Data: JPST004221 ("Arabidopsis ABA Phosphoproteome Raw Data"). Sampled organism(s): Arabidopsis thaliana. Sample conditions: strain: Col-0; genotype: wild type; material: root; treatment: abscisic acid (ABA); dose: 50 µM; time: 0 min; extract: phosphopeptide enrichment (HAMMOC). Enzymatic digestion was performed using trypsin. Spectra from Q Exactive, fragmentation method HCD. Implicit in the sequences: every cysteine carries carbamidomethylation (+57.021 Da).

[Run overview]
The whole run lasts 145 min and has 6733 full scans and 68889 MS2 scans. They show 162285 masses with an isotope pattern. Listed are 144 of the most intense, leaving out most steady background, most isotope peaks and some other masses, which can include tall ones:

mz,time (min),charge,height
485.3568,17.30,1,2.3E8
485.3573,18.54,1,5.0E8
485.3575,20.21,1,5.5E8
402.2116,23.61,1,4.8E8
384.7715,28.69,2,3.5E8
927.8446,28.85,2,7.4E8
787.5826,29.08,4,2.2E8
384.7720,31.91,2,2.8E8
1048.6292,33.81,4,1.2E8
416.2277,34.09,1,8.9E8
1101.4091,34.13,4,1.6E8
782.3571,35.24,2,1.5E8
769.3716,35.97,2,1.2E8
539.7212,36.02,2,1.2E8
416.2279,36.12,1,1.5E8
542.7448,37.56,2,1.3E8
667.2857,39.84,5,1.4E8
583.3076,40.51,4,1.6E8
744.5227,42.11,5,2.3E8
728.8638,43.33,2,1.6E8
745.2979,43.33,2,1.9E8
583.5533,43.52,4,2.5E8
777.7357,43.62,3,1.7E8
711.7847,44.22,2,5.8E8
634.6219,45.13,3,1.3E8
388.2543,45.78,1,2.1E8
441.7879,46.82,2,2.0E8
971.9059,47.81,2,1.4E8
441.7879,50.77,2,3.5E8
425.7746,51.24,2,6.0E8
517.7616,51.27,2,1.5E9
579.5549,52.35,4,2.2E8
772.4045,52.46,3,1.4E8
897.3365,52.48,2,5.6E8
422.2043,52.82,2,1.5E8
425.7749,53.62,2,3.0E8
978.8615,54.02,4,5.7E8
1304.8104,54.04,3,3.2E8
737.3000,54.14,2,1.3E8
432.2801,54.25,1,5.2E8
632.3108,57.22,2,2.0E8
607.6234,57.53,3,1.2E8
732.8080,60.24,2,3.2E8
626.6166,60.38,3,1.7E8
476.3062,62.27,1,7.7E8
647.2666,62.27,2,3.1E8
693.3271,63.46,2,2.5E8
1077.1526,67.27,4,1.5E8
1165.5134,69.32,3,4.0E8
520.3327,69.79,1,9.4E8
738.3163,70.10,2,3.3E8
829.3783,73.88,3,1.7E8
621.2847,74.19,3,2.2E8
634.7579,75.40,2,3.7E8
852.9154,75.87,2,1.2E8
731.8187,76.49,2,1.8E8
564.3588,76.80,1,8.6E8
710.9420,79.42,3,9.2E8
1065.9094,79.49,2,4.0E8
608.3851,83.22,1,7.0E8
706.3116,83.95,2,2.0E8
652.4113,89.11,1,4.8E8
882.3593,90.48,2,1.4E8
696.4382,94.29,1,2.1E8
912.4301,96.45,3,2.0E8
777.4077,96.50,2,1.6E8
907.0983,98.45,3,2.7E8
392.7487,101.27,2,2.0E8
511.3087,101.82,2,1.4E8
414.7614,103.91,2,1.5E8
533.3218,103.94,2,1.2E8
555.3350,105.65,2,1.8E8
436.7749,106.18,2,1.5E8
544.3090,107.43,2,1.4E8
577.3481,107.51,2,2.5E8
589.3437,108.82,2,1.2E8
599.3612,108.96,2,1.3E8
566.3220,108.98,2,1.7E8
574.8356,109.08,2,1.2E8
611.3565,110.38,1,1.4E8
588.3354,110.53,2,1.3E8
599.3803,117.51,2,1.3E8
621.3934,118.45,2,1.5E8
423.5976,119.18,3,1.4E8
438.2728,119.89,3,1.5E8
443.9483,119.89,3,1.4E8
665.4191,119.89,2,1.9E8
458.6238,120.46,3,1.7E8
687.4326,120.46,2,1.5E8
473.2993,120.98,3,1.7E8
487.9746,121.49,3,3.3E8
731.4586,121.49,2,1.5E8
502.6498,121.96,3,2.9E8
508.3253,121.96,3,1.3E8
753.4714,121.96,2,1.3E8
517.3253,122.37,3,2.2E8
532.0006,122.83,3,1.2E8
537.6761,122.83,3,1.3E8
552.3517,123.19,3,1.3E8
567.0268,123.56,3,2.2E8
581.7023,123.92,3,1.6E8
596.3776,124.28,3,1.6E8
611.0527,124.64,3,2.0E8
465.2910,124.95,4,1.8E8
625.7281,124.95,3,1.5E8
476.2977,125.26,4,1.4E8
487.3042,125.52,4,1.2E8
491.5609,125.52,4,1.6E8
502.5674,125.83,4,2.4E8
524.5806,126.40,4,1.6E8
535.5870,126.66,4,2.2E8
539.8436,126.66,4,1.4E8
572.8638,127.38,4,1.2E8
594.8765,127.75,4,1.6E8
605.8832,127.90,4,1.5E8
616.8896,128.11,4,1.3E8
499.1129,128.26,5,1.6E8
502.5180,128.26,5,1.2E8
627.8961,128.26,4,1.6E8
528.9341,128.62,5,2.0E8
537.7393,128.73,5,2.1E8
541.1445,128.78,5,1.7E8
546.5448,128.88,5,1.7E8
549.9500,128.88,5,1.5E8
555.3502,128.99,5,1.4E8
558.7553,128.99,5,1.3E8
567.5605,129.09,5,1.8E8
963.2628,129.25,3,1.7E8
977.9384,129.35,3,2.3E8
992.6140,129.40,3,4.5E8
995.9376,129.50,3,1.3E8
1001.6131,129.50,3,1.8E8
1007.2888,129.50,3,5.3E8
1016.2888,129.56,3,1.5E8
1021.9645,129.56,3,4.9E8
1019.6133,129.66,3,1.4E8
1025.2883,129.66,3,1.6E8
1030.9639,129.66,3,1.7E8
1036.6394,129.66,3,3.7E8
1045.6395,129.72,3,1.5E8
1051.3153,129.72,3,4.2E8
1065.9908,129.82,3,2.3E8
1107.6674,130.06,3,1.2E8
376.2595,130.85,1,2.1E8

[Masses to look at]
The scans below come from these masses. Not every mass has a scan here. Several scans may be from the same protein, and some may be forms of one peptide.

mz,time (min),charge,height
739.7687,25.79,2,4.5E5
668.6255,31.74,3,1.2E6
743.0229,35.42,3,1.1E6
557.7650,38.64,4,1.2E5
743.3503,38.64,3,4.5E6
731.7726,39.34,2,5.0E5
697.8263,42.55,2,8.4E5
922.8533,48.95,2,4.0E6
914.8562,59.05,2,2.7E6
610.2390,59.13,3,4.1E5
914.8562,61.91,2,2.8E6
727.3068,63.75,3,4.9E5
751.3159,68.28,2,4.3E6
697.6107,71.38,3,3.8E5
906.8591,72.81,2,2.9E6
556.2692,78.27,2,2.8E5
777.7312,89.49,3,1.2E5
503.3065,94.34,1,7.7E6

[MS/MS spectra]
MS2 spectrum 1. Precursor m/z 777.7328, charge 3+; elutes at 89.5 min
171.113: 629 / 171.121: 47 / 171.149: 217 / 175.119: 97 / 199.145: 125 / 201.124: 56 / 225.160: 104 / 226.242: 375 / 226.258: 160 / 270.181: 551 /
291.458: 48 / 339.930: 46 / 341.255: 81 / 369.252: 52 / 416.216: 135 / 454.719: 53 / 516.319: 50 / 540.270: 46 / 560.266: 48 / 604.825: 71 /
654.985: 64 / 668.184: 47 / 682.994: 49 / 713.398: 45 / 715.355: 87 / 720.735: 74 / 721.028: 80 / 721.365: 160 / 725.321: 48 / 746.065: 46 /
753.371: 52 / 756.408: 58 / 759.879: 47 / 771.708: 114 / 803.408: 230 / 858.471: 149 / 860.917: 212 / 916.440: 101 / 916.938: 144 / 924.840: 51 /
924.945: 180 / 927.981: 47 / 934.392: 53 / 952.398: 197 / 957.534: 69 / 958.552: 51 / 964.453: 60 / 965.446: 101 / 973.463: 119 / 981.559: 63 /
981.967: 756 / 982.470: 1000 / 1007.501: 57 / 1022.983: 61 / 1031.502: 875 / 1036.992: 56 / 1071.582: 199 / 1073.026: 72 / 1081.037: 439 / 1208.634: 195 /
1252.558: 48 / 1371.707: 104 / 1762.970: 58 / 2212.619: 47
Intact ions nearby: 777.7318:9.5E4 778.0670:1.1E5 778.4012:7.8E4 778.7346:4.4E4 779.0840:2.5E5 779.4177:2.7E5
Proposed peptide: AVVVNQDSFYHNVNEVELVR
Certainty: 99%
Runners-up: n/a
Fragment matches: 982.470 -> y16++ M+1, 1031.502 -> y17++, 981.967 -> y16++, 171.113 -> b2, 270.181 -> b3, 1081.037 -> y18++, 803.408 -> y13++, 171.149 -> VV-CO internal, 860.917 -> y14++, 1071.582 -> y9, 1208.634 -> y10, 924.945 -> y15++, 721.365 -> y18+++ M+1, 858.471 -> y7, 916.938 -> y15-NH3++ M+1, 199.145 -> VV internal, 973.463 -> y16-NH3++, 1371.707 -> y11, 916.440 -> y15-NH3++, 175.119 -> y1, 341.255 -> a4, 721.028 -> y18+++, 604.825 -> y10++, 957.534 -> y8, 1022.983 -> y17-NH3++, 964.453 -> b17-NH3++, 369.252 -> b4, 516.319 -> y4, 759.879 -> y12++

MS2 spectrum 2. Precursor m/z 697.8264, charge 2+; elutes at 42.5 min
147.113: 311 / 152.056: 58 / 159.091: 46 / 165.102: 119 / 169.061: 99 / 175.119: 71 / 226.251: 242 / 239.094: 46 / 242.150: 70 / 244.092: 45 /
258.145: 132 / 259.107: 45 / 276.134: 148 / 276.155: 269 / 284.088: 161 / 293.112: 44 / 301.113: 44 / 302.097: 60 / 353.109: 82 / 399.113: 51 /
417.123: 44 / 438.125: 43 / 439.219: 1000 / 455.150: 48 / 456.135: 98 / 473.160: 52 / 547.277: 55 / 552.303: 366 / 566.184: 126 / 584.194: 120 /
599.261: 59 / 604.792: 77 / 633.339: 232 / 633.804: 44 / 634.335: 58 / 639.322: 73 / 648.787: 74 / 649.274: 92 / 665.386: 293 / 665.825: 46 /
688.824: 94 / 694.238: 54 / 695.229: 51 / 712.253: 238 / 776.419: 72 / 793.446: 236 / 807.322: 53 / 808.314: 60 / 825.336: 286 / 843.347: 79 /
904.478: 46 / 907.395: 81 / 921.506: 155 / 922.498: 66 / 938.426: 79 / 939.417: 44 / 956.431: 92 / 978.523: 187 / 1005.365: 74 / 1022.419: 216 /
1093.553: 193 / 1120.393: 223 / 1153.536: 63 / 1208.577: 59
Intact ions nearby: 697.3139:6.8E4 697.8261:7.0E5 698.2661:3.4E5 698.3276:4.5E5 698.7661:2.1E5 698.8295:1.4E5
Proposed peptide: EGDN[Deamidated]GQQLIYEK
Certainty: 99%
Runners-up: n/a
Fragment matches: 439.219 -> y3, 552.303 -> y4, 147.113 -> y1, 665.386 -> y5, 825.336 -> b8-H2O, 276.155 -> y2, 712.253 -> b7-H2O, 793.446 -> y6, 1093.553 -> y9, 978.523 -> y8, 284.088 -> b3-H2O, 921.506 -> y7, 258.145 -> y2-H2O, 584.194 -> b6-H2O, 169.061 -> b2-H2O, 456.135 -> b5-H2O, 688.824 -> precursor-H2O++, 956.431 -> b9, 843.347 -> b8, 938.426 -> b9-H2O, 604.792 -> y10++, 776.419 -> y6-NH3, 242.150 -> QL internal, 302.097 -> b3, 1208.577 -> y10, 547.277 -> y9++, 399.113 -> b4-H2O, 904.478 -> y7-NH3, 417.123 -> b4, 293.112 -> YE internal, 301.113 -> N[Deamidated]GQ internal

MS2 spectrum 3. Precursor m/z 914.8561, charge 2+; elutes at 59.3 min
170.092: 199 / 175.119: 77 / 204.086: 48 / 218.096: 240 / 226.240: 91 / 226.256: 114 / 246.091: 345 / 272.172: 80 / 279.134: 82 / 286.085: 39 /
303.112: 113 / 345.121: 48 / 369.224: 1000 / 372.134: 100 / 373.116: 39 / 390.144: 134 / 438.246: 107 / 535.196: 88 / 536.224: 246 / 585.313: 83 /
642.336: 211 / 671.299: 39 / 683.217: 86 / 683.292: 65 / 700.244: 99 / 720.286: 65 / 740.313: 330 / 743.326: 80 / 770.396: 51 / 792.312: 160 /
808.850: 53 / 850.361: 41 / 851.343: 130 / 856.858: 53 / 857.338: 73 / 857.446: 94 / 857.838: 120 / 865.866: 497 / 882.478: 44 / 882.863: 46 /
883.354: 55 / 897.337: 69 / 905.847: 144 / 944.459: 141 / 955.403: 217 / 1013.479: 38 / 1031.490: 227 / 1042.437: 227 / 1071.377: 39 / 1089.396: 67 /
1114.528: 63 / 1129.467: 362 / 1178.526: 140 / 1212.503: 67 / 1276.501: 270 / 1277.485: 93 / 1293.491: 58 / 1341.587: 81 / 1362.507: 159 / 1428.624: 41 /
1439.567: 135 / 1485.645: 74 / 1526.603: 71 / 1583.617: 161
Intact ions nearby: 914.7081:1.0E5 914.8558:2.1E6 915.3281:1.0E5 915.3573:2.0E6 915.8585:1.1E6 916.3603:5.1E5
Proposed peptide: NMGSYM[Oxidation]SSSQGFS[Phospho]PPR
Certainty: 99%
Runners-up: n/a
Fragment matches: 369.224 -> y3, 865.866 -> precursor-H3PO4++, 1129.467 -> y10, 246.091 -> b2, 740.313 -> y6, 1276.501 -> y11, 536.224 -> y4, 218.096 -> a2, 1042.437 -> y9, 1031.490 -> y10-H3PO4, 955.403 -> y8, 642.336 -> y6-H3PO4, 1583.617 -> y14, 792.312 -> y14++, 1362.507 -> b13-H3PO4, 905.847 -> precursor-H2O++, 944.459 -> y9-H3PO4, 1178.526 -> y11-H3PO4, 1439.567 -> y12, 390.144 -> b4, 851.343 -> y7-NH3, 857.838 -> y15++, 303.112 -> b3, 438.246 -> y4-H3PO4, 372.134 -> b4-H2O, 700.244 -> b6, 535.196 -> b5-H2O, 683.217 -> b6-NH3, 585.313 -> y5-H3PO4, 1341.587 -> y12-H3PO4, 272.172 -> y2, 743.326 -> y14-H3PO4++, 175.119 -> y1, 1485.645 -> y14-H3PO4, 1526.603 -> y13, 897.337 -> b9-CH4SO, 1089.396 -> b10, 1212.503 -> y11-CH4SO, 683.292 -> y5, 720.286 -> y12++, 1293.491 -> b12, 808.850 -> y15-H3PO4++, 770.396 -> y7-H3PO4, 850.361 -> y7-H2O, 1428.624 -> y13-H3PO4, 373.116 -> b4-NH3, 286.085 -> b3-NH3, 671.299 -> y12-H3PO4++

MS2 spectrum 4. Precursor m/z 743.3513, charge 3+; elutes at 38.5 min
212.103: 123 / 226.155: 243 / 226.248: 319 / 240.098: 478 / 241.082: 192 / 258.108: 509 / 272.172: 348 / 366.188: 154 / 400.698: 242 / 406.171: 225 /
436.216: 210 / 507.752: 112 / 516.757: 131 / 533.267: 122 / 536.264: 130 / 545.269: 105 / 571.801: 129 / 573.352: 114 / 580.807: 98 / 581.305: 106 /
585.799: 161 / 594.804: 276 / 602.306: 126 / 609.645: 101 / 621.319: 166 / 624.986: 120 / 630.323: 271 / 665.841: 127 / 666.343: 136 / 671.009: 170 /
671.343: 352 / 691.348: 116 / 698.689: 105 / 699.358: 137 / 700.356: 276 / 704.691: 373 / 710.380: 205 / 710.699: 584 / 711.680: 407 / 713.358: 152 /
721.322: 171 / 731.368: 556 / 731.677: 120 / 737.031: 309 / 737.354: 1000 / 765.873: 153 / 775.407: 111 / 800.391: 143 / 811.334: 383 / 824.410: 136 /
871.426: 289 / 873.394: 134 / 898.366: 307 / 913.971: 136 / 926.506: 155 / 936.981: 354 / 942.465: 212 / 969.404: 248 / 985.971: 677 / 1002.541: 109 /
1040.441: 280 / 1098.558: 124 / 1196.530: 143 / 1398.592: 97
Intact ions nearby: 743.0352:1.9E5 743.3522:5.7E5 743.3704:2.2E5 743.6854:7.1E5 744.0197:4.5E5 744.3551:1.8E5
Proposed peptide: EQPKPHLSN[Deamidated]GVAAS[Phospho]PTSSSPR
Certainty: 90%
Runners-up: n/a
Fragment matches: 985.971 -> y19++, 731.368 -> y7, 258.108 -> b2, 240.098 -> b2-H2O, 936.981 -> y19-H3PO4++, 272.172 -> y2, 898.366 -> y8, 871.426 -> y9-H3PO4, 1040.441 -> y10, 594.804 -> b11++, 700.356 -> b14-H3PO4++, 630.323 -> b12++, 969.404 -> y9, 226.155 -> PK internal, 400.698 -> y8-H3PO4++, 942.465 -> y10-H3PO4, 436.216 -> y9-H3PO4++, 241.082 -> b2-NH3, 621.319 -> b12-H2O++, 585.799 -> b11-H2O++, 366.188 -> y7++, 713.358 -> y7-H2O, 1196.530 -> y12, 800.391 -> y8-H3PO4, 699.358 -> b6-H2O, 824.410 -> y17-H3PO4++, 666.343 -> b13++ M+1, 873.394 -> y17++, 516.757 -> b9++, 536.264 -> b10-H2O++, 665.841 -> b13++, 1098.558 -> y12-H3PO4, 533.267 -> y5, 573.352 -> PKPHL internal, 507.752 -> b9-H2O++, 545.269 -> b10++, 1398.592 -> y14

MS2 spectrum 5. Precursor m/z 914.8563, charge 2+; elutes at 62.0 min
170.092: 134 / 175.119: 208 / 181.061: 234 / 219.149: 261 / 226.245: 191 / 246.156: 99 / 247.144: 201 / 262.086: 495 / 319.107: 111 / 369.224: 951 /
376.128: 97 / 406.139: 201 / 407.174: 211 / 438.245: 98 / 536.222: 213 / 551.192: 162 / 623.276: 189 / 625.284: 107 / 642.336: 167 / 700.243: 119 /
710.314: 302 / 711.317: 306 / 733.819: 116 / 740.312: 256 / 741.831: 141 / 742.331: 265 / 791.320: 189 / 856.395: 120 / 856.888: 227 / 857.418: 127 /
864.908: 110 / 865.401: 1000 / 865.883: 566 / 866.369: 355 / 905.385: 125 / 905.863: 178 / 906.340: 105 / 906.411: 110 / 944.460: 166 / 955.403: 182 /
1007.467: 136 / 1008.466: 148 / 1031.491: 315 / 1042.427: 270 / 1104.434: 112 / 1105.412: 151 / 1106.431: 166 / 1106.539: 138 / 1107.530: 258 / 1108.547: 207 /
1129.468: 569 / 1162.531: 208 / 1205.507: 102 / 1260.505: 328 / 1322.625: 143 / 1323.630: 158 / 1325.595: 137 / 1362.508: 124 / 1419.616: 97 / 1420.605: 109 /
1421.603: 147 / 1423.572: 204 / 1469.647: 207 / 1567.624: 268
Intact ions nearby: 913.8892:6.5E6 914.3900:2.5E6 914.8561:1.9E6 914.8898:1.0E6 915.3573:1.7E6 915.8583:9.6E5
Same precursor as scan 3, but 3 min later. A modification may sit on another residue here, which would move the fragments between the two sites. The peaks in common include that scan's b6, y1, y3, y4, y6, y8, y9 and y10.
Proposed peptide: NM[Oxidation]GSYMSSSQGFS[Phospho]PPR
Certainty: 99%
Runners-up: n/a
Fragment matches: 369.224 -> y3, 1129.468 -> y10, 262.086 -> b2, 1260.505 -> y11, 1031.491 -> y10-H3PO4, 1042.427 -> y9, 1567.624 -> y14, 740.312 -> y6, 536.222 -> y4, 175.119 -> y1, 1162.531 -> y11-H3PO4, 1469.647 -> y14-H3PO4, 1423.572 -> y12, 406.139 -> b4, 955.403 -> y8, 642.336 -> y6-H3PO4, 944.460 -> y9-H3PO4, 551.192 -> b5-H2O, 1325.595 -> y12-H3PO4, 1362.508 -> b13-H3PO4, 700.243 -> b6, 319.107 -> b3, 906.340 -> precursor-NH3++, 438.245 -> y4-H3PO4

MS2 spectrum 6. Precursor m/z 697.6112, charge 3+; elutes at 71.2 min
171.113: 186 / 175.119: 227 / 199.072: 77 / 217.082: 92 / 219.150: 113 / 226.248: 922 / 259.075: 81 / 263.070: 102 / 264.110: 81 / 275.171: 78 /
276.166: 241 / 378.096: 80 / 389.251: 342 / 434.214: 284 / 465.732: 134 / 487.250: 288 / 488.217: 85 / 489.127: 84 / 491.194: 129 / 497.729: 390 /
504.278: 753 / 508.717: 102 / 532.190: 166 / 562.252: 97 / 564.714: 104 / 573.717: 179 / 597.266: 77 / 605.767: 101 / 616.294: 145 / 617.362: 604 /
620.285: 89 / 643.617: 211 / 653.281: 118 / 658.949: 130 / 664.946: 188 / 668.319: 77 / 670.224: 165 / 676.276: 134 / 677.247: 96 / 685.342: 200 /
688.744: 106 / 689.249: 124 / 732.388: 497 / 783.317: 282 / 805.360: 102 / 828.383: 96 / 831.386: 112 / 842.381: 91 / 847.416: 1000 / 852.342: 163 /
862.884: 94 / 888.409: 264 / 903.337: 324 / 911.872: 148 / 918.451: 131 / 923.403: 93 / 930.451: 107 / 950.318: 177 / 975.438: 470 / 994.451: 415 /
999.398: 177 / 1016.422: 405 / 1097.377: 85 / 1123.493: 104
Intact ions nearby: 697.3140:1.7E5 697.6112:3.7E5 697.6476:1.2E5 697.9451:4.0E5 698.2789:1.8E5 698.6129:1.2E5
Proposed peptide: no peptide assigned

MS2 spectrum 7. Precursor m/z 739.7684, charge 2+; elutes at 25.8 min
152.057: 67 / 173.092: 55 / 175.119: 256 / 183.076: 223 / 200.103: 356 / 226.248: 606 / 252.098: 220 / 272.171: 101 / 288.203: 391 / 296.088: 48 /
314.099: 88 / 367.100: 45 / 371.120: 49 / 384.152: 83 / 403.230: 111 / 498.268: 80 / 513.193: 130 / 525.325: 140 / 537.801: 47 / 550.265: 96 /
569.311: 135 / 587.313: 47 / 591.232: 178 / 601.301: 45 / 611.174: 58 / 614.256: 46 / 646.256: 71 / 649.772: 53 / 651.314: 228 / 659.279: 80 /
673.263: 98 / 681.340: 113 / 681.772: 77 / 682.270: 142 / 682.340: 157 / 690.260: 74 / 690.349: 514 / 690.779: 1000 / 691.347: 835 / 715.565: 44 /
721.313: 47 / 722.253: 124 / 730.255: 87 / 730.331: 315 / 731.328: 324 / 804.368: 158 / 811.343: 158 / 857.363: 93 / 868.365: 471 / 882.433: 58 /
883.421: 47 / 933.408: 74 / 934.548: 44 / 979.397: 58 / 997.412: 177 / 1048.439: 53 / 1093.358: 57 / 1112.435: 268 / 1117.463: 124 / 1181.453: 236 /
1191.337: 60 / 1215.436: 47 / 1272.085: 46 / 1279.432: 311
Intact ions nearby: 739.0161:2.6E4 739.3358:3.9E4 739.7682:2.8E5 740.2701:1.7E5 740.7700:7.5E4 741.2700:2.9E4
Proposed peptide: AQS[Phospho]DEGCTM[Oxidation]DLR
Certainty: 99%
Runners-up: n/a
Fragment matches: 690.779 -> precursor-H3PO4++, 868.365 -> y7, 288.203 -> y2, 200.103 -> b2, 1279.432 -> y10, 1112.435 -> y9, 175.119 -> y1, 1181.453 -> y10-H3PO4, 651.314 -> y5, 183.076 -> b2-NH3, 591.232 -> y10-H3PO4++, 997.412 -> y8, 804.368 -> y7-CH4SO, 811.343 -> y6, 513.193 -> b5-H3PO4, 403.230 -> y3, 550.265 -> y4, 384.152 -> b4-H3PO4, 933.408 -> y8-CH4SO, 1191.337 -> b10, 979.397 -> y8-H2O, 611.174 -> b5, 1093.358 -> b10-H3PO4, 1048.439 -> y9-CH4SO, 587.313 -> y5-CH4SO, 1215.436 -> y10-CH4SO, 367.100 -> b3

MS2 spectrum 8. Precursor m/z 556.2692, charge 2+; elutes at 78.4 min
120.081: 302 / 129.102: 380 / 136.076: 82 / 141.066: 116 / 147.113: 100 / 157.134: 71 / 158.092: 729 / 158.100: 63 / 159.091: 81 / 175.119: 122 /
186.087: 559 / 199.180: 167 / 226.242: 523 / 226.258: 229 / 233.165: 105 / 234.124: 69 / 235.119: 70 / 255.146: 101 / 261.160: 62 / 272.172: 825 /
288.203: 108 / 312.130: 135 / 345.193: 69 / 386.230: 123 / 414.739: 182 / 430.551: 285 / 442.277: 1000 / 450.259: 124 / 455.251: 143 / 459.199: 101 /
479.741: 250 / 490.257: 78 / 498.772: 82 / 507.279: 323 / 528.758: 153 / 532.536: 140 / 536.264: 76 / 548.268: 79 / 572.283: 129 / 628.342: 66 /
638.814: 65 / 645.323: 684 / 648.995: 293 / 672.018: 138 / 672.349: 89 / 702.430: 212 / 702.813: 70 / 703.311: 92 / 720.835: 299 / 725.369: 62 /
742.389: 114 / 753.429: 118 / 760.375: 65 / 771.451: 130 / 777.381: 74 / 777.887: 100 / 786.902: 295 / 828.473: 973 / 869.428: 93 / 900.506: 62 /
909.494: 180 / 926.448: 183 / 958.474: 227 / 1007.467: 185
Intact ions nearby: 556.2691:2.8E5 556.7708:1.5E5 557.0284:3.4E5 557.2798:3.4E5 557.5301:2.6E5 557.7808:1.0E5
Proposed peptide: NAGS[Phospho]FIGIPR
Certainty: 99%
Runners-up: n/a
Fragment matches: 442.277 -> y4, 828.473 -> y8-H3PO4, 272.172 -> y2, 158.092 -> a2, 186.087 -> b2, 507.279 -> precursor-H3PO4++, 120.081 -> Imm-F, 702.430 -> y6, 926.448 -> y8, 414.739 -> y8-H3PO4++, 312.130 -> b4-H3PO4, 771.451 -> y7-H3PO4, 572.283 -> b6-H3PO4, 450.259 -> y9-H3PO4++, 386.230 -> y7-H3PO4++, 175.119 -> y1, 742.389 -> b8-H3PO4, 233.165 -> FI-CO internal, 255.146 -> y2-NH3, 459.199 -> b5-H3PO4, 869.428 -> y7, 261.160 -> FI internal

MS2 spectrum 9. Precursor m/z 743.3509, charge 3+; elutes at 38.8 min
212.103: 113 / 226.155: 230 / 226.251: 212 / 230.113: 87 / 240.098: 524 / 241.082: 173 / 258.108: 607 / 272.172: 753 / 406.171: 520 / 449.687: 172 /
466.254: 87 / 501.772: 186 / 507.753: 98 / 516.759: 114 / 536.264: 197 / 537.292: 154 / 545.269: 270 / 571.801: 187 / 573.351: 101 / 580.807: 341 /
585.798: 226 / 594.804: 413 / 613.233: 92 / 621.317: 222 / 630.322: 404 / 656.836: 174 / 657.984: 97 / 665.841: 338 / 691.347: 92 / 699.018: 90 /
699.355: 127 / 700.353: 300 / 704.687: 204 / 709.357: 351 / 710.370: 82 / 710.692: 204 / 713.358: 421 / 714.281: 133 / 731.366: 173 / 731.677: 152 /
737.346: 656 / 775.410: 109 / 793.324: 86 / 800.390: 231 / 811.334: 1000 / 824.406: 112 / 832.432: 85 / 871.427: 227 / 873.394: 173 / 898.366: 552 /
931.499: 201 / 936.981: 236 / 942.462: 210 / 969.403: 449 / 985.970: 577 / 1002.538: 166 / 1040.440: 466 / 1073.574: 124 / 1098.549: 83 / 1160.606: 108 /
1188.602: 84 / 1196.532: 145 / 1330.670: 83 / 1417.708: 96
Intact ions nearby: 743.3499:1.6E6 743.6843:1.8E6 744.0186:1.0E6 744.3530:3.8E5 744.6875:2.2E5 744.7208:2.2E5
The same precursor as scan 4 and at about the same time. A modification may sit on another residue here, which would move the fragments between the two sites. Shared peaks include scan 4's b13++, y2, y8, y9, y10, y12, y17++ and y19++.
Proposed peptide: EQPKPHLSN[Deamidated]GVAASPTSSS[Phospho]PR
Certainty: 90%
Runners-up: n/a
Fragment matches: 811.334 -> y7, 272.172 -> y2, 737.346 -> precursor-H2O+++, 258.108 -> b2, 985.970 -> y19++, 898.366 -> y8, 240.098 -> b2-H2O, 406.171 -> y7++, 1040.440 -> y10, 969.403 -> y9, 713.358 -> y7-H3PO4, 594.804 -> b11++, 630.322 -> b12++, 709.357 -> b14++, 665.841 -> b13++, 545.269 -> b10++, 936.981 -> y19-H3PO4++, 800.390 -> y8-H3PO4, 226.155 -> PK internal, 871.427 -> y9-H3PO4, 585.798 -> b11-H2O++, 621.317 -> b12-H2O++, 942.462 -> y10-H3PO4, 710.692 -> precursor-H3PO4+++, 536.264 -> b10-H2O++, 656.836 -> b13-H2O++, 873.394 -> y17++, 241.082 -> b2-NH3, 449.687 -> y8++, 1196.532 -> y12, 714.281 -> y6, 699.355 -> b6-H2O, 516.759 -> b9++, 824.406 -> y17-H3PO4++, 1160.606 -> a11, 573.351 -> PKPHL internal, 507.753 -> b9-H2O++, 1417.708 -> b14, 613.233 -> y5, 230.113 -> a2, 793.324 -> y7-H2O, 1188.602 -> b11, 1330.670 -> b13, 1098.549 -> y12-H3PO4

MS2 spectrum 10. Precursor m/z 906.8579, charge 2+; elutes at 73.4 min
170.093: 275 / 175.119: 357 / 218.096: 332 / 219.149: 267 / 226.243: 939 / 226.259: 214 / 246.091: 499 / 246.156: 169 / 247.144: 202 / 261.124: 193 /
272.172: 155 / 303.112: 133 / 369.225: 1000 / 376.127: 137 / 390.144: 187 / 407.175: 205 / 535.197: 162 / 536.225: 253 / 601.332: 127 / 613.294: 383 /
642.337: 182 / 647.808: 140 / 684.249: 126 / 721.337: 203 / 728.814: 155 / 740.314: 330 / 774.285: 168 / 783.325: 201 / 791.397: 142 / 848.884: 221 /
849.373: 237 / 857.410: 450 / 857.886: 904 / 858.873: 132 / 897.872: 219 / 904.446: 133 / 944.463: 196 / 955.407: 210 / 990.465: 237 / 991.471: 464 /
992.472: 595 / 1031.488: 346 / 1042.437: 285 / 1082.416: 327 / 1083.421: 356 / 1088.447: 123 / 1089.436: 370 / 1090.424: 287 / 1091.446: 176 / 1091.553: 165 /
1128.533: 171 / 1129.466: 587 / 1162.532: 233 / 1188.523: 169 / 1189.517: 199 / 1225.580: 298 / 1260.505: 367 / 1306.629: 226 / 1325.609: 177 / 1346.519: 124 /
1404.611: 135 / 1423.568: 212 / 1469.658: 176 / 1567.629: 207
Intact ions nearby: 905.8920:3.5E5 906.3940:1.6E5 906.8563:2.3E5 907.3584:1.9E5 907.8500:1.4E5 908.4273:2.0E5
Against scan 3, the neutral mass is about 16.00 Da lighter. Shared peaks include that scan's y1, y2, y3, y4, y6, y8, y9 and y10. Shifted by that mass: that scan's b6 to 684.249, y11 to 1260.505, y12 to 1423.568, y14 to 1567.629.
Proposed peptide: NMGSYMSSSQGFS[Phospho]PPR
Certainty: 99%
Runners-up: n/a
Fragment matches: 369.225 -> y3, 1129.466 -> y10, 246.091 -> b2, 1260.505 -> y11, 175.119 -> y1, 1031.488 -> y10-H3PO4, 218.096 -> a2, 740.314 -> y6, 1042.437 -> y9, 536.225 -> y4, 1162.532 -> y11-H3PO4, 1423.568 -> y12, 955.407 -> y8, 1567.629 -> y14, 944.463 -> y9-H3PO4, 390.144 -> b4, 642.337 -> y6-H3PO4, 1469.658 -> y14-H3PO4, 535.197 -> b5-H2O, 272.172 -> y2, 303.112 -> b3, 684.249 -> b6, 1346.519 -> b13-H3PO4

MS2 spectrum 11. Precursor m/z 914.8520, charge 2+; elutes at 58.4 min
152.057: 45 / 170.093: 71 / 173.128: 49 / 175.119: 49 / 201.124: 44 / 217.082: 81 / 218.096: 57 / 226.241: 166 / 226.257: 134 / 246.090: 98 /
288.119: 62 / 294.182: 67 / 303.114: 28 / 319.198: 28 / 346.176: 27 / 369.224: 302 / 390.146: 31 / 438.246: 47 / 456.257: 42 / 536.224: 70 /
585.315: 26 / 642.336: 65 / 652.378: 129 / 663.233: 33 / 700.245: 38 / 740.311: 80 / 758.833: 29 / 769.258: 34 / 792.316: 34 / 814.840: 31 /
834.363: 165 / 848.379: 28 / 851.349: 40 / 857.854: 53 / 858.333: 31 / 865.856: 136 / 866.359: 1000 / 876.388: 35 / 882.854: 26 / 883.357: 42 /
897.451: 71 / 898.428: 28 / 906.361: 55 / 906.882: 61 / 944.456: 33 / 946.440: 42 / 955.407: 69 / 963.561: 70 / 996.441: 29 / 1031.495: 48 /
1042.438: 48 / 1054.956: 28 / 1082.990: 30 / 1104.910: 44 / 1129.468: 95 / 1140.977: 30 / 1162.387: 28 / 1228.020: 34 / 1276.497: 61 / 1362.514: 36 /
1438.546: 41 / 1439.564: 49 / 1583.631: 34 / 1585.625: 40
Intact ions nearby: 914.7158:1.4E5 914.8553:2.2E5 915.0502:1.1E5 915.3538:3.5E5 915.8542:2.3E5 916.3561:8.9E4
The same precursor as scan 3. Recurring here: that scan's y6, y8, y9, y10, y11, y12, y14 and y14++.
Proposed peptide: NMGSYM[Oxidation]SSSQGFS[Phospho]PPR
Certainty: 99%
Runners-up: n/a
Fragment matches: 369.224 -> y3, 246.090 -> b2, 1129.468 -> y10, 740.311 -> y6, 536.224 -> y4, 955.407 -> y8, 642.336 -> y6-H3PO4, 1276.497 -> y11, 218.096 -> a2, 175.119 -> y1, 1439.564 -> y12, 1042.438 -> y9, 1031.495 -> y10-H3PO4, 438.246 -> y4-H3PO4, 883.357 -> precursor-CH4SO++ M+1, 851.349 -> y7-NH3, 700.245 -> b6, 1362.514 -> b13-H3PO4, 769.258 -> b7-H2O, 1583.631 -> y14, 792.316 -> y14++, 944.456 -> y9-H3PO4, 390.146 -> b4, 303.114 -> b3, 882.854 -> precursor-CH4SO++, 585.315 -> y5-H3PO4

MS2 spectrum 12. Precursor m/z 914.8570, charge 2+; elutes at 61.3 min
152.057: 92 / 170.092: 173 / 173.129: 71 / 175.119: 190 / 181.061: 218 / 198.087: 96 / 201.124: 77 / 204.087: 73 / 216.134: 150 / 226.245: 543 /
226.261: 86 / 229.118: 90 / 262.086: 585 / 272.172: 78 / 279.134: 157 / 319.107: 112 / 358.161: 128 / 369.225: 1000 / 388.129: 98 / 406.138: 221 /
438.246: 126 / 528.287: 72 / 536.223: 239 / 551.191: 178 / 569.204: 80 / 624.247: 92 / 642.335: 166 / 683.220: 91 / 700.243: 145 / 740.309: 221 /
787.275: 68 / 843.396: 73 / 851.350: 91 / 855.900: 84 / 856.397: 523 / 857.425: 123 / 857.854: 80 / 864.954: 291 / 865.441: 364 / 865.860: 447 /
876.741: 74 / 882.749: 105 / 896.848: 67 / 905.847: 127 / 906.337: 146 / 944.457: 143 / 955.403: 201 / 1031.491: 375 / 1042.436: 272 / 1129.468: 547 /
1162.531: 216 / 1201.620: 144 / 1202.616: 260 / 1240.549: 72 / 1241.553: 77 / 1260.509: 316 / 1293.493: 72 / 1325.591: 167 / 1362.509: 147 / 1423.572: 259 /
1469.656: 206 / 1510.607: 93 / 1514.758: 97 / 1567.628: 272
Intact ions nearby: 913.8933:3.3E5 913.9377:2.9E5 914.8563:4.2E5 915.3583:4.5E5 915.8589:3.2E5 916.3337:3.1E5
Same precursor as scan 5. Shared peaks include that scan's y4, y6, y8, y9, y10, y11, y12 and y14.
Proposed peptide: NM[Oxidation]GSYMSSSQGFS[Phospho]PPR
Certainty: 99%
Runners-up: n/a
Fragment matches: 369.225 -> y3, 262.086 -> b2, 1129.468 -> y10, 865.860 -> precursor-H3PO4++, 1031.491 -> y10-H3PO4, 1260.509 -> y11, 1567.628 -> y14, 1042.436 -> y9, 1423.572 -> y12, 536.223 -> y4, 406.138 -> b4, 740.309 -> y6, 1162.531 -> y11-H3PO4, 1469.656 -> y14-H3PO4, 955.403 -> y8, 175.119 -> y1, 551.191 -> b5-H2O, 1325.591 -> y12-H3PO4, 642.335 -> y6-H3PO4, 1362.509 -> b13-H3PO4, 906.337 -> precursor-NH3++, 700.243 -> b6, 944.457 -> y9-H3PO4, 905.847 -> precursor-H2O++, 438.246 -> y4-H3PO4, 857.425 -> y8-H3PO4, 319.107 -> b3, 388.129 -> b4-H2O, 198.087 -> b2-CH4SO, 1510.607 -> y13, 683.220 -> b6-NH3, 851.350 -> y7-NH3, 569.204 -> b5, 272.172 -> y2, 1293.493 -> b12, 787.275 -> b7

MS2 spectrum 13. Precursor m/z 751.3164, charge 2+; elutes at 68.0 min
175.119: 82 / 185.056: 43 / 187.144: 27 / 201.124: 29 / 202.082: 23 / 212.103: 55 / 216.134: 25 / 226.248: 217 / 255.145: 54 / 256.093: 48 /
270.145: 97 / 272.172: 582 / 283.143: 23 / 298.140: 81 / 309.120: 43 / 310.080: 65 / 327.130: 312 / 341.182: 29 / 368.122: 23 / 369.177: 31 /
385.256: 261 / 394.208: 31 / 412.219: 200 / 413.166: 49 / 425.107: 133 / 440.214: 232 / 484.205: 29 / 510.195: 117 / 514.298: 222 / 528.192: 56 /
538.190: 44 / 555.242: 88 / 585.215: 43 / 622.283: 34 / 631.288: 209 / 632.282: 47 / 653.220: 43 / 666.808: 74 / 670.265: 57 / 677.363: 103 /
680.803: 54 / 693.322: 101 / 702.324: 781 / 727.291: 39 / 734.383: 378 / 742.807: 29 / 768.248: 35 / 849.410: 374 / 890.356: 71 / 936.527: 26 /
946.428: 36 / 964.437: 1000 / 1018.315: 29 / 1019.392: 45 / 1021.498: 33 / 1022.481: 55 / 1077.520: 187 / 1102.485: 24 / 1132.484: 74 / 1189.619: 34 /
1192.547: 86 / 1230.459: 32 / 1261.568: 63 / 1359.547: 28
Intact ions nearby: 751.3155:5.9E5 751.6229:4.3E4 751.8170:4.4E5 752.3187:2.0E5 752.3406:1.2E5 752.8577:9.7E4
Proposed peptide: AAS[Phospho]DIDDGYELPR
Certainty: 99%
Runners-up: n/a
Fragment matches: 964.437 -> y8, 702.324 -> precursor-H3PO4++, 272.172 -> y2, 734.383 -> y6, 849.410 -> y7, 327.130 -> b4-H3PO4, 385.256 -> y3, 440.214 -> b5-H3PO4, 514.298 -> y4, 631.288 -> y11-H3PO4++, 1077.520 -> y9, 425.107 -> b4, 510.195 -> a5, 677.363 -> y5, 555.242 -> b6-H3PO4, 1192.547 -> y10, 175.119 -> y1, 1132.484 -> b11-H3PO4, 666.808 -> y12-H3PO4++, 890.356 -> b9-H3PO4, 310.080 -> b3, 1261.568 -> y11-H3PO4, 670.265 -> b7-H3PO4, 212.103 -> b3-H3PO4, 255.145 -> y2-NH3, 1019.392 -> b10-H3PO4, 538.190 -> b5, 653.220 -> b6, 727.291 -> b8-H3PO4, 946.428 -> y8-H2O, 768.248 -> b7, 1230.459 -> b11, 742.807 -> precursor-NH3++, 1359.547 -> y11

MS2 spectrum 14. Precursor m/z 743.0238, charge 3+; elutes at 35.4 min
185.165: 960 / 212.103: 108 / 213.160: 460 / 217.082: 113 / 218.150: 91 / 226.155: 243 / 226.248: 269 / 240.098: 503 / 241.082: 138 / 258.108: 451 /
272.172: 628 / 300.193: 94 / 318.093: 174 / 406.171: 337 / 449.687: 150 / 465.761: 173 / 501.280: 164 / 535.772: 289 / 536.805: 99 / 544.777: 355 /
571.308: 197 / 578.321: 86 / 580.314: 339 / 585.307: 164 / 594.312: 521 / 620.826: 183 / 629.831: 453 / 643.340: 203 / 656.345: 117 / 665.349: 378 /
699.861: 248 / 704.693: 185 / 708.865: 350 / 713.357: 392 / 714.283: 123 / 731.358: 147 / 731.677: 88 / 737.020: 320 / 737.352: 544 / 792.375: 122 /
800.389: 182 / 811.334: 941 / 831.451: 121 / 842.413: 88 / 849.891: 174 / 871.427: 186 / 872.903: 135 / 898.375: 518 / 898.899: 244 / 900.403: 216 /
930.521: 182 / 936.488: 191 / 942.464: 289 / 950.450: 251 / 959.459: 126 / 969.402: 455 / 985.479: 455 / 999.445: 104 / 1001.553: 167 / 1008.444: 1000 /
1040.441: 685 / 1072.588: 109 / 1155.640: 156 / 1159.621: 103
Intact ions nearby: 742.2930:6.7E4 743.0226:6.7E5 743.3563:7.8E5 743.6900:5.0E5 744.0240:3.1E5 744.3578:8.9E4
Against scan 9, this peptide measures about 0.98 Da lighter. Recurring here: that scan's y2, y6, y7, y7++, y8, y8++, y9 and y10. Shifted by that mass, divided by the ion's charge: scan 9's b10++ to 544.777, b11++ to 594.312, b12++ to 629.831, b13++ to 665.349, b14++ to 708.865.
Proposed peptide: EQPKPHLSNGVAASPTSSS[Phospho]PR
Certainty: 80%
Runners-up: EQPKPHLSNGVAASPTSS[Phospho]SPR (prob. 10%); EQPKPHLSNGVAASPTS[Phospho]SSPR (prob. 5%)
Localization is not certain.
Fragment matches for the leading candidate: 811.334 -> y7, 1040.441 -> y10, 272.172 -> y2, 737.352 -> precursor-NH3+++, 594.312 -> b11++, 898.375 -> y8, 240.098 -> b2-H2O, 985.479 -> y19++, 969.402 -> y9, 629.831 -> b12++, 258.108 -> b2, 713.357 -> y7-H3PO4, 665.349 -> b13++, 544.777 -> b10++, 708.865 -> b14++, 580.314 -> b5, 406.171 -> y7++, 737.020 -> precursor-H2O+++, 942.464 -> y10-H3PO4, 535.772 -> b10-H2O++, 699.861 -> b14-H2O++, 226.155 -> PK internal, 936.488 -> y19-H3PO4++, 871.427 -> y9-H3PO4, 620.826 -> b12-H2O++, 800.389 -> y8-H3PO4, 585.307 -> b11-H2O++, 449.687 -> y8++, 241.082 -> b2-NH3, 872.903 -> y17++, 714.283 -> y6, 656.345 -> b13-H2O++

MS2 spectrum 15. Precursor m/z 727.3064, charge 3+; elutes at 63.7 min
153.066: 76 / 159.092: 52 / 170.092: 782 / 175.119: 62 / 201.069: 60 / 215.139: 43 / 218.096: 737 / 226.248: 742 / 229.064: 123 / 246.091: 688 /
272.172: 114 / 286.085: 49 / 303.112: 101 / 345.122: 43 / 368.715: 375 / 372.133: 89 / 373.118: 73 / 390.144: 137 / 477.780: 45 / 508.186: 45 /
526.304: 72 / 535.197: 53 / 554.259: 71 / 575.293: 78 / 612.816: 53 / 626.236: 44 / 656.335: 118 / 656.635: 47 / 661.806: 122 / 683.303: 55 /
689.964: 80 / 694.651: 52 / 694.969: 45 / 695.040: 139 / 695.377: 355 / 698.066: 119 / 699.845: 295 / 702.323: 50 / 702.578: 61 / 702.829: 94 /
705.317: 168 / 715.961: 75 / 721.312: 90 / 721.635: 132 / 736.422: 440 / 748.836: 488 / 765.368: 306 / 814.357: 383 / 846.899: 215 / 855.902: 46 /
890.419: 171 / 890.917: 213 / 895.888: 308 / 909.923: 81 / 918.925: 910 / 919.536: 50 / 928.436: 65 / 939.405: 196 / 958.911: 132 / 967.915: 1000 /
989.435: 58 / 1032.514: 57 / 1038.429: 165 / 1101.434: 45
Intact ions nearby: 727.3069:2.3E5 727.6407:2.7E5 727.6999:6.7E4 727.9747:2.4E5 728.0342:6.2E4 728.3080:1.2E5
Relative to scan 10, this peptide measures about 367.20 Da heavier. The peaks in common include scan 10's b2, b3, b4, y1 and y2. Moved by the same mass: that scan's y3 to 736.422 (y6 here).
Proposed peptide: NMGSYMSSSQGFS[Phospho]PPRNPR
Certainty: 95%
Runners-up: NMGSYMSSS[Phospho]QGFSPPRNPR (prob. 5%)
Localization is not certain.
Fragment matches for the leading candidate: 967.915 -> y17++, 918.925 -> y17-H3PO4++, 218.096 -> a2, 246.091 -> b2, 748.836 -> y13++, 736.422 -> y6, 814.357 -> y14++, 368.715 -> y6++, 895.888 -> y15++, 765.368 -> y14-H3PO4++, 699.845 -> y13-H3PO4++, 846.899 -> y15-H3PO4++, 890.917 -> y16-H3PO4++ M+1, 939.405 -> y16++, 890.419 -> y16-H3PO4++, 705.317 -> y12++, 390.144 -> b4, 721.635 -> precursor-NH3+++, 958.911 -> y17-H2O++, 229.064 -> b2-NH3, 661.806 -> y11++, 656.335 -> y12-H3PO4++, 272.172 -> y2, 303.112 -> b3, 372.133 -> b4-H2O, 373.118 -> b4-NH3, 554.259 -> y9++, 175.119 -> y1, 535.197 -> b5-H2O, 612.816 -> y11-H3PO4++, 694.651 -> precursor-H3PO4+++, 286.085 -> b3-NH3

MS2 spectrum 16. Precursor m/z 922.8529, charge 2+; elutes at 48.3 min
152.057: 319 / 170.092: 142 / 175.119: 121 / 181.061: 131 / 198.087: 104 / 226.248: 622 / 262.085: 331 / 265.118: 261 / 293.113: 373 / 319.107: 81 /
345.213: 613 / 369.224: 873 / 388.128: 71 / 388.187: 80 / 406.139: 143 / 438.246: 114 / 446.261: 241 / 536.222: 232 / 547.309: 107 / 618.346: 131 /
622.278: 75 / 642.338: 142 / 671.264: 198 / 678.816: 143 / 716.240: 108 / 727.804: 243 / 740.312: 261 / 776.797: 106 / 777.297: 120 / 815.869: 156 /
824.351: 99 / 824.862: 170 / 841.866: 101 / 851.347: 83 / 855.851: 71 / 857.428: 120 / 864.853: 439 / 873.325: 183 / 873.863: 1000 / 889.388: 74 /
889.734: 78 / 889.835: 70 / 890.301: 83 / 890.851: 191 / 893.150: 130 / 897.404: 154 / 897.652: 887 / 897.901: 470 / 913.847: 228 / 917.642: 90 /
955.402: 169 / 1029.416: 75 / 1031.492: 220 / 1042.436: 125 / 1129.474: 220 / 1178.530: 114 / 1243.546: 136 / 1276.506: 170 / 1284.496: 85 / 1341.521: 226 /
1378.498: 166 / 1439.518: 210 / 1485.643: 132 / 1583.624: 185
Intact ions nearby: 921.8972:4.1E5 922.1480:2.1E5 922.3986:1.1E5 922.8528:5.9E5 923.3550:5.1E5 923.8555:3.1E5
Relative to scan 12, the neutral mass is about 15.99 Da heavier. The peaks in common include scan 12's b4, y1, y3, y4, y6, y8, y9 and y10. Shifted by that mass: that scan's b6 to 716.240, y11 to 1276.506, y14 to 1583.624.
Proposed peptide: NM[Oxidation]GSYM[Oxidation]SSSQGFS[Phospho]PPR
Certainty: 99%
Runners-up: n/a
Fragment matches: 873.863 -> precursor-H3PO4++, 369.224 -> y3, 262.085 -> b2, 740.312 -> y6, 536.222 -> y4, 913.847 -> precursor-H2O++, 1129.474 -> y10, 1031.492 -> y10-H3PO4, 890.851 -> precursor-CH4SO++, 1583.624 -> y14, 1276.506 -> y11, 955.402 -> y8, 1378.498 -> b13-H3PO4, 406.139 -> b4, 642.338 -> y6-H3PO4, 1485.643 -> y14-H3PO4, 1042.436 -> y9, 175.119 -> y1, 857.428 -> y8-H3PO4, 1178.530 -> y11-H3PO4, 438.246 -> y4-H3PO4, 716.240 -> b6, 198.087 -> b2-CH4SO, 851.347 -> y7-NH3, 890.301 -> b8, 319.107 -> b3, 388.128 -> b4-H2O

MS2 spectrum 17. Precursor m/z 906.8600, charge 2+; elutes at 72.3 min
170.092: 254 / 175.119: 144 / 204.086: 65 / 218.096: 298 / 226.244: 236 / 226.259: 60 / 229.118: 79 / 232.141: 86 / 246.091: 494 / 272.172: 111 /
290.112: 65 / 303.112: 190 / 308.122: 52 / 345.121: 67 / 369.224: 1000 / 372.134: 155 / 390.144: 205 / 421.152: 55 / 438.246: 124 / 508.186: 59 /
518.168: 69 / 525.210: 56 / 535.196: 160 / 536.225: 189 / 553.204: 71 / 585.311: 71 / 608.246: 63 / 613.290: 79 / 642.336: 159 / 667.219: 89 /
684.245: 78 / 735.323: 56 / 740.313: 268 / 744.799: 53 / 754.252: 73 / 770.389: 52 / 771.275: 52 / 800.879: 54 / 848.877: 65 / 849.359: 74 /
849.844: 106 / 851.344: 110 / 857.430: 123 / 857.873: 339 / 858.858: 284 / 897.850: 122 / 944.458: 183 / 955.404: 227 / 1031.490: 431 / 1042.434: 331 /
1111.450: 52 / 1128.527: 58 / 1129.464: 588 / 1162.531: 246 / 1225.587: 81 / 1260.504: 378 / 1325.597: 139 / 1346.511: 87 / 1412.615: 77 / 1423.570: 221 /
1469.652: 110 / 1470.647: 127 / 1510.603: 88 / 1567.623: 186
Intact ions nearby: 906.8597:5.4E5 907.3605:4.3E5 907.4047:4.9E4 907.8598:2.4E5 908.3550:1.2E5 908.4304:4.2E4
The same precursor as scan 10. Recurring here: that scan's y4, y6, y8, y9, y10, y11, y12 and y14.
Proposed peptide: NMGSYMSSSQGFS[Phospho]PPR
Certainty: 99%
Runners-up: n/a
Fragment matches: 369.224 -> y3, 1129.464 -> y10, 246.091 -> b2, 1031.490 -> y10-H3PO4, 1260.504 -> y11, 857.873 -> precursor-H3PO4++, 1042.434 -> y9, 218.096 -> a2, 740.313 -> y6, 1162.531 -> y11-H3PO4, 955.404 -> y8, 1423.570 -> y12, 390.144 -> b4, 303.112 -> b3, 536.225 -> y4, 1567.623 -> y14, 944.458 -> y9-H3PO4, 535.196 -> b5-H2O, 642.336 -> y6-H3PO4, 372.134 -> b4-H2O, 175.119 -> y1, 1325.597 -> y12-H3PO4, 1470.647 -> y14-H3PO4 M+1, 438.246 -> y4-H3PO4, 857.430 -> y8-H3PO4, 897.850 -> precursor-H2O++, 272.172 -> y2, 1469.652 -> y14-H3PO4, 851.344 -> y7-NH3, 667.219 -> b6-NH3, 1510.603 -> y13, 1346.511 -> b13-H3PO4, 684.245 -> b6, 1412.615 -> y13-H3PO4, 754.252 -> b7-NH3, 585.311 -> y5-H3PO4, 553.204 -> b5, 290.112 -> GSY-H2O internal, 525.210 -> a5, 735.323 -> y14-H3PO4++, 771.275 -> b7, 308.122 -> GSY internal, 1111.450 -> y10-H2O, 770.389 -> y7-H3PO4

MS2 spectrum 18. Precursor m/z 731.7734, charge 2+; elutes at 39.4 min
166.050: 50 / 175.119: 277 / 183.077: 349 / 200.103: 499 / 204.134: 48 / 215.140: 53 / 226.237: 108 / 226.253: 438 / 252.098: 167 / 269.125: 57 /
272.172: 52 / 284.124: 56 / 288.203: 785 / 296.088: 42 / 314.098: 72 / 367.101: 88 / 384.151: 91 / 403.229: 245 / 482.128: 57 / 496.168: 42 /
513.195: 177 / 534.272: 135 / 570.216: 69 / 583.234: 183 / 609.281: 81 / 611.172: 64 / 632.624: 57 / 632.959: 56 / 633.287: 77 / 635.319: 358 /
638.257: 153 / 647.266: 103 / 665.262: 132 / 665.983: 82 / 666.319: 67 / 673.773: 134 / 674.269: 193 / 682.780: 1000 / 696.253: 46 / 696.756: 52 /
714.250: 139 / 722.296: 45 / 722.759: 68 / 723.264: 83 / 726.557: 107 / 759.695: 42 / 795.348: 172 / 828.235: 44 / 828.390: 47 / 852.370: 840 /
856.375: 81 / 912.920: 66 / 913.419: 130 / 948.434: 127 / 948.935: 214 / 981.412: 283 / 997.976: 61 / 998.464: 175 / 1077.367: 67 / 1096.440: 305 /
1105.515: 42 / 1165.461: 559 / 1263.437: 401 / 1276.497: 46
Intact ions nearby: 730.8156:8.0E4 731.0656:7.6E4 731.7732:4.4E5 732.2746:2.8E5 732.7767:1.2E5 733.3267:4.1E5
Relative to scan 7, this peptide measures about 15.99 Da lighter. Shared peaks include that scan's b2, b3, b5, y1, y2 and y3. Shifted by that mass: scan 7's y4 to 534.272, y5 to 635.319, y6 to 795.348, y7 to 852.370, y8 to 981.412.
Proposed peptide: AQS[Phospho]DEGCTMDLR
Certainty: 99%
Runners-up: n/a
Fragment matches: 682.780 -> precursor-H3PO4++, 852.370 -> y7, 288.203 -> y2, 1165.461 -> y10-H3PO4, 200.103 -> b2, 1263.437 -> y10, 635.319 -> y5, 183.077 -> b2-NH3, 1096.440 -> y9, 981.412 -> y8, 175.119 -> y1, 403.229 -> y3, 583.234 -> y10-H3PO4++, 513.195 -> b5-H3PO4, 795.348 -> y6, 534.272 -> y4, 647.266 -> y11-H3PO4++, 384.151 -> b4-H3PO4, 367.101 -> b3, 723.264 -> precursor-NH3++, 570.216 -> b6-H3PO4, 722.759 -> precursor-H2O++, 1077.367 -> b10-H3PO4, 611.172 -> b5, 482.128 -> b4, 269.125 -> b3-H3PO4, 696.756 -> y11++ M+1, 696.253 -> y11++

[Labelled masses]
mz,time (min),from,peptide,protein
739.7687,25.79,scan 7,AQS[Phospho]DEGCTM[Oxidation]DLR,F20P5.10
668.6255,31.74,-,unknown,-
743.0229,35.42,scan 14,EQPKPHLSNGVAASPTSSS[Phospho]PR (site uncertain),SMEK1
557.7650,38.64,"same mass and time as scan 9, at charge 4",EQPKPHLSN[Deamidated]GVAASPTSSS[Phospho]PR,SMEK1
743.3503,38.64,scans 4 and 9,EQPKPHLSN[Deamidated]GVAAS[Phospho]PTSSSPR,SMEK1
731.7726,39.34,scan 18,AQS[Phospho]DEGCTMDLR,F20P5.10
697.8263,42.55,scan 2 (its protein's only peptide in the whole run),EGDN[Deamidated]GQQLIYEK,UKL3 (rests on one peptide)
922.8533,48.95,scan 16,NM[Oxidation]GSYM[Oxidation]SSSQGFS[Phospho]PPR,F20P5.10
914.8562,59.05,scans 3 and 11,NMGSYM[Oxidation]SSSQGFS[Phospho]PPR,F20P5.10
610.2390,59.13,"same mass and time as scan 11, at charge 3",NMGSYM[Oxidation]SSSQGFS[Phospho]PPR,F20P5.10
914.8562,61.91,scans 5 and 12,NM[Oxidation]GSYMSSSQGFS[Phospho]PPR,F20P5.10
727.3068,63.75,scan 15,NMGSYMSSSQGFS[Phospho]PPRNPR (site uncertain),F20P5.10
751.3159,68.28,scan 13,AAS[Phospho]DIDDGYELPR,F20P5.10
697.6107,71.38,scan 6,unknown,-
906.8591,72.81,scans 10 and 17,NMGSYMSSSQGFS[Phospho]PPR,F20P5.10
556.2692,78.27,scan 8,NAGS[Phospho]FIGIPR,F20P5.10
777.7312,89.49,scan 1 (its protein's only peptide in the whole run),AVVVNQDSFYHNVNEVELVR,UKL3 (rests on one peptide)
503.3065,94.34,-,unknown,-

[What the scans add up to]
- Scans 1 and 2: 2 peptides of Uridine kinase-like protein 3 (UKL3, Q8VYB2). These scans cover residues 73-92 and 359-370 of its 466 residues.
- Scans 3, 5, 7, 8, 10, 11, 12, 13, 15, 16, 17 and 18: 5 peptides of F20P5.10 protein (F20P5.10, O04528). These scans cover residues 64-76, 137-148, 222-231 and 334-352 of its 488 residues.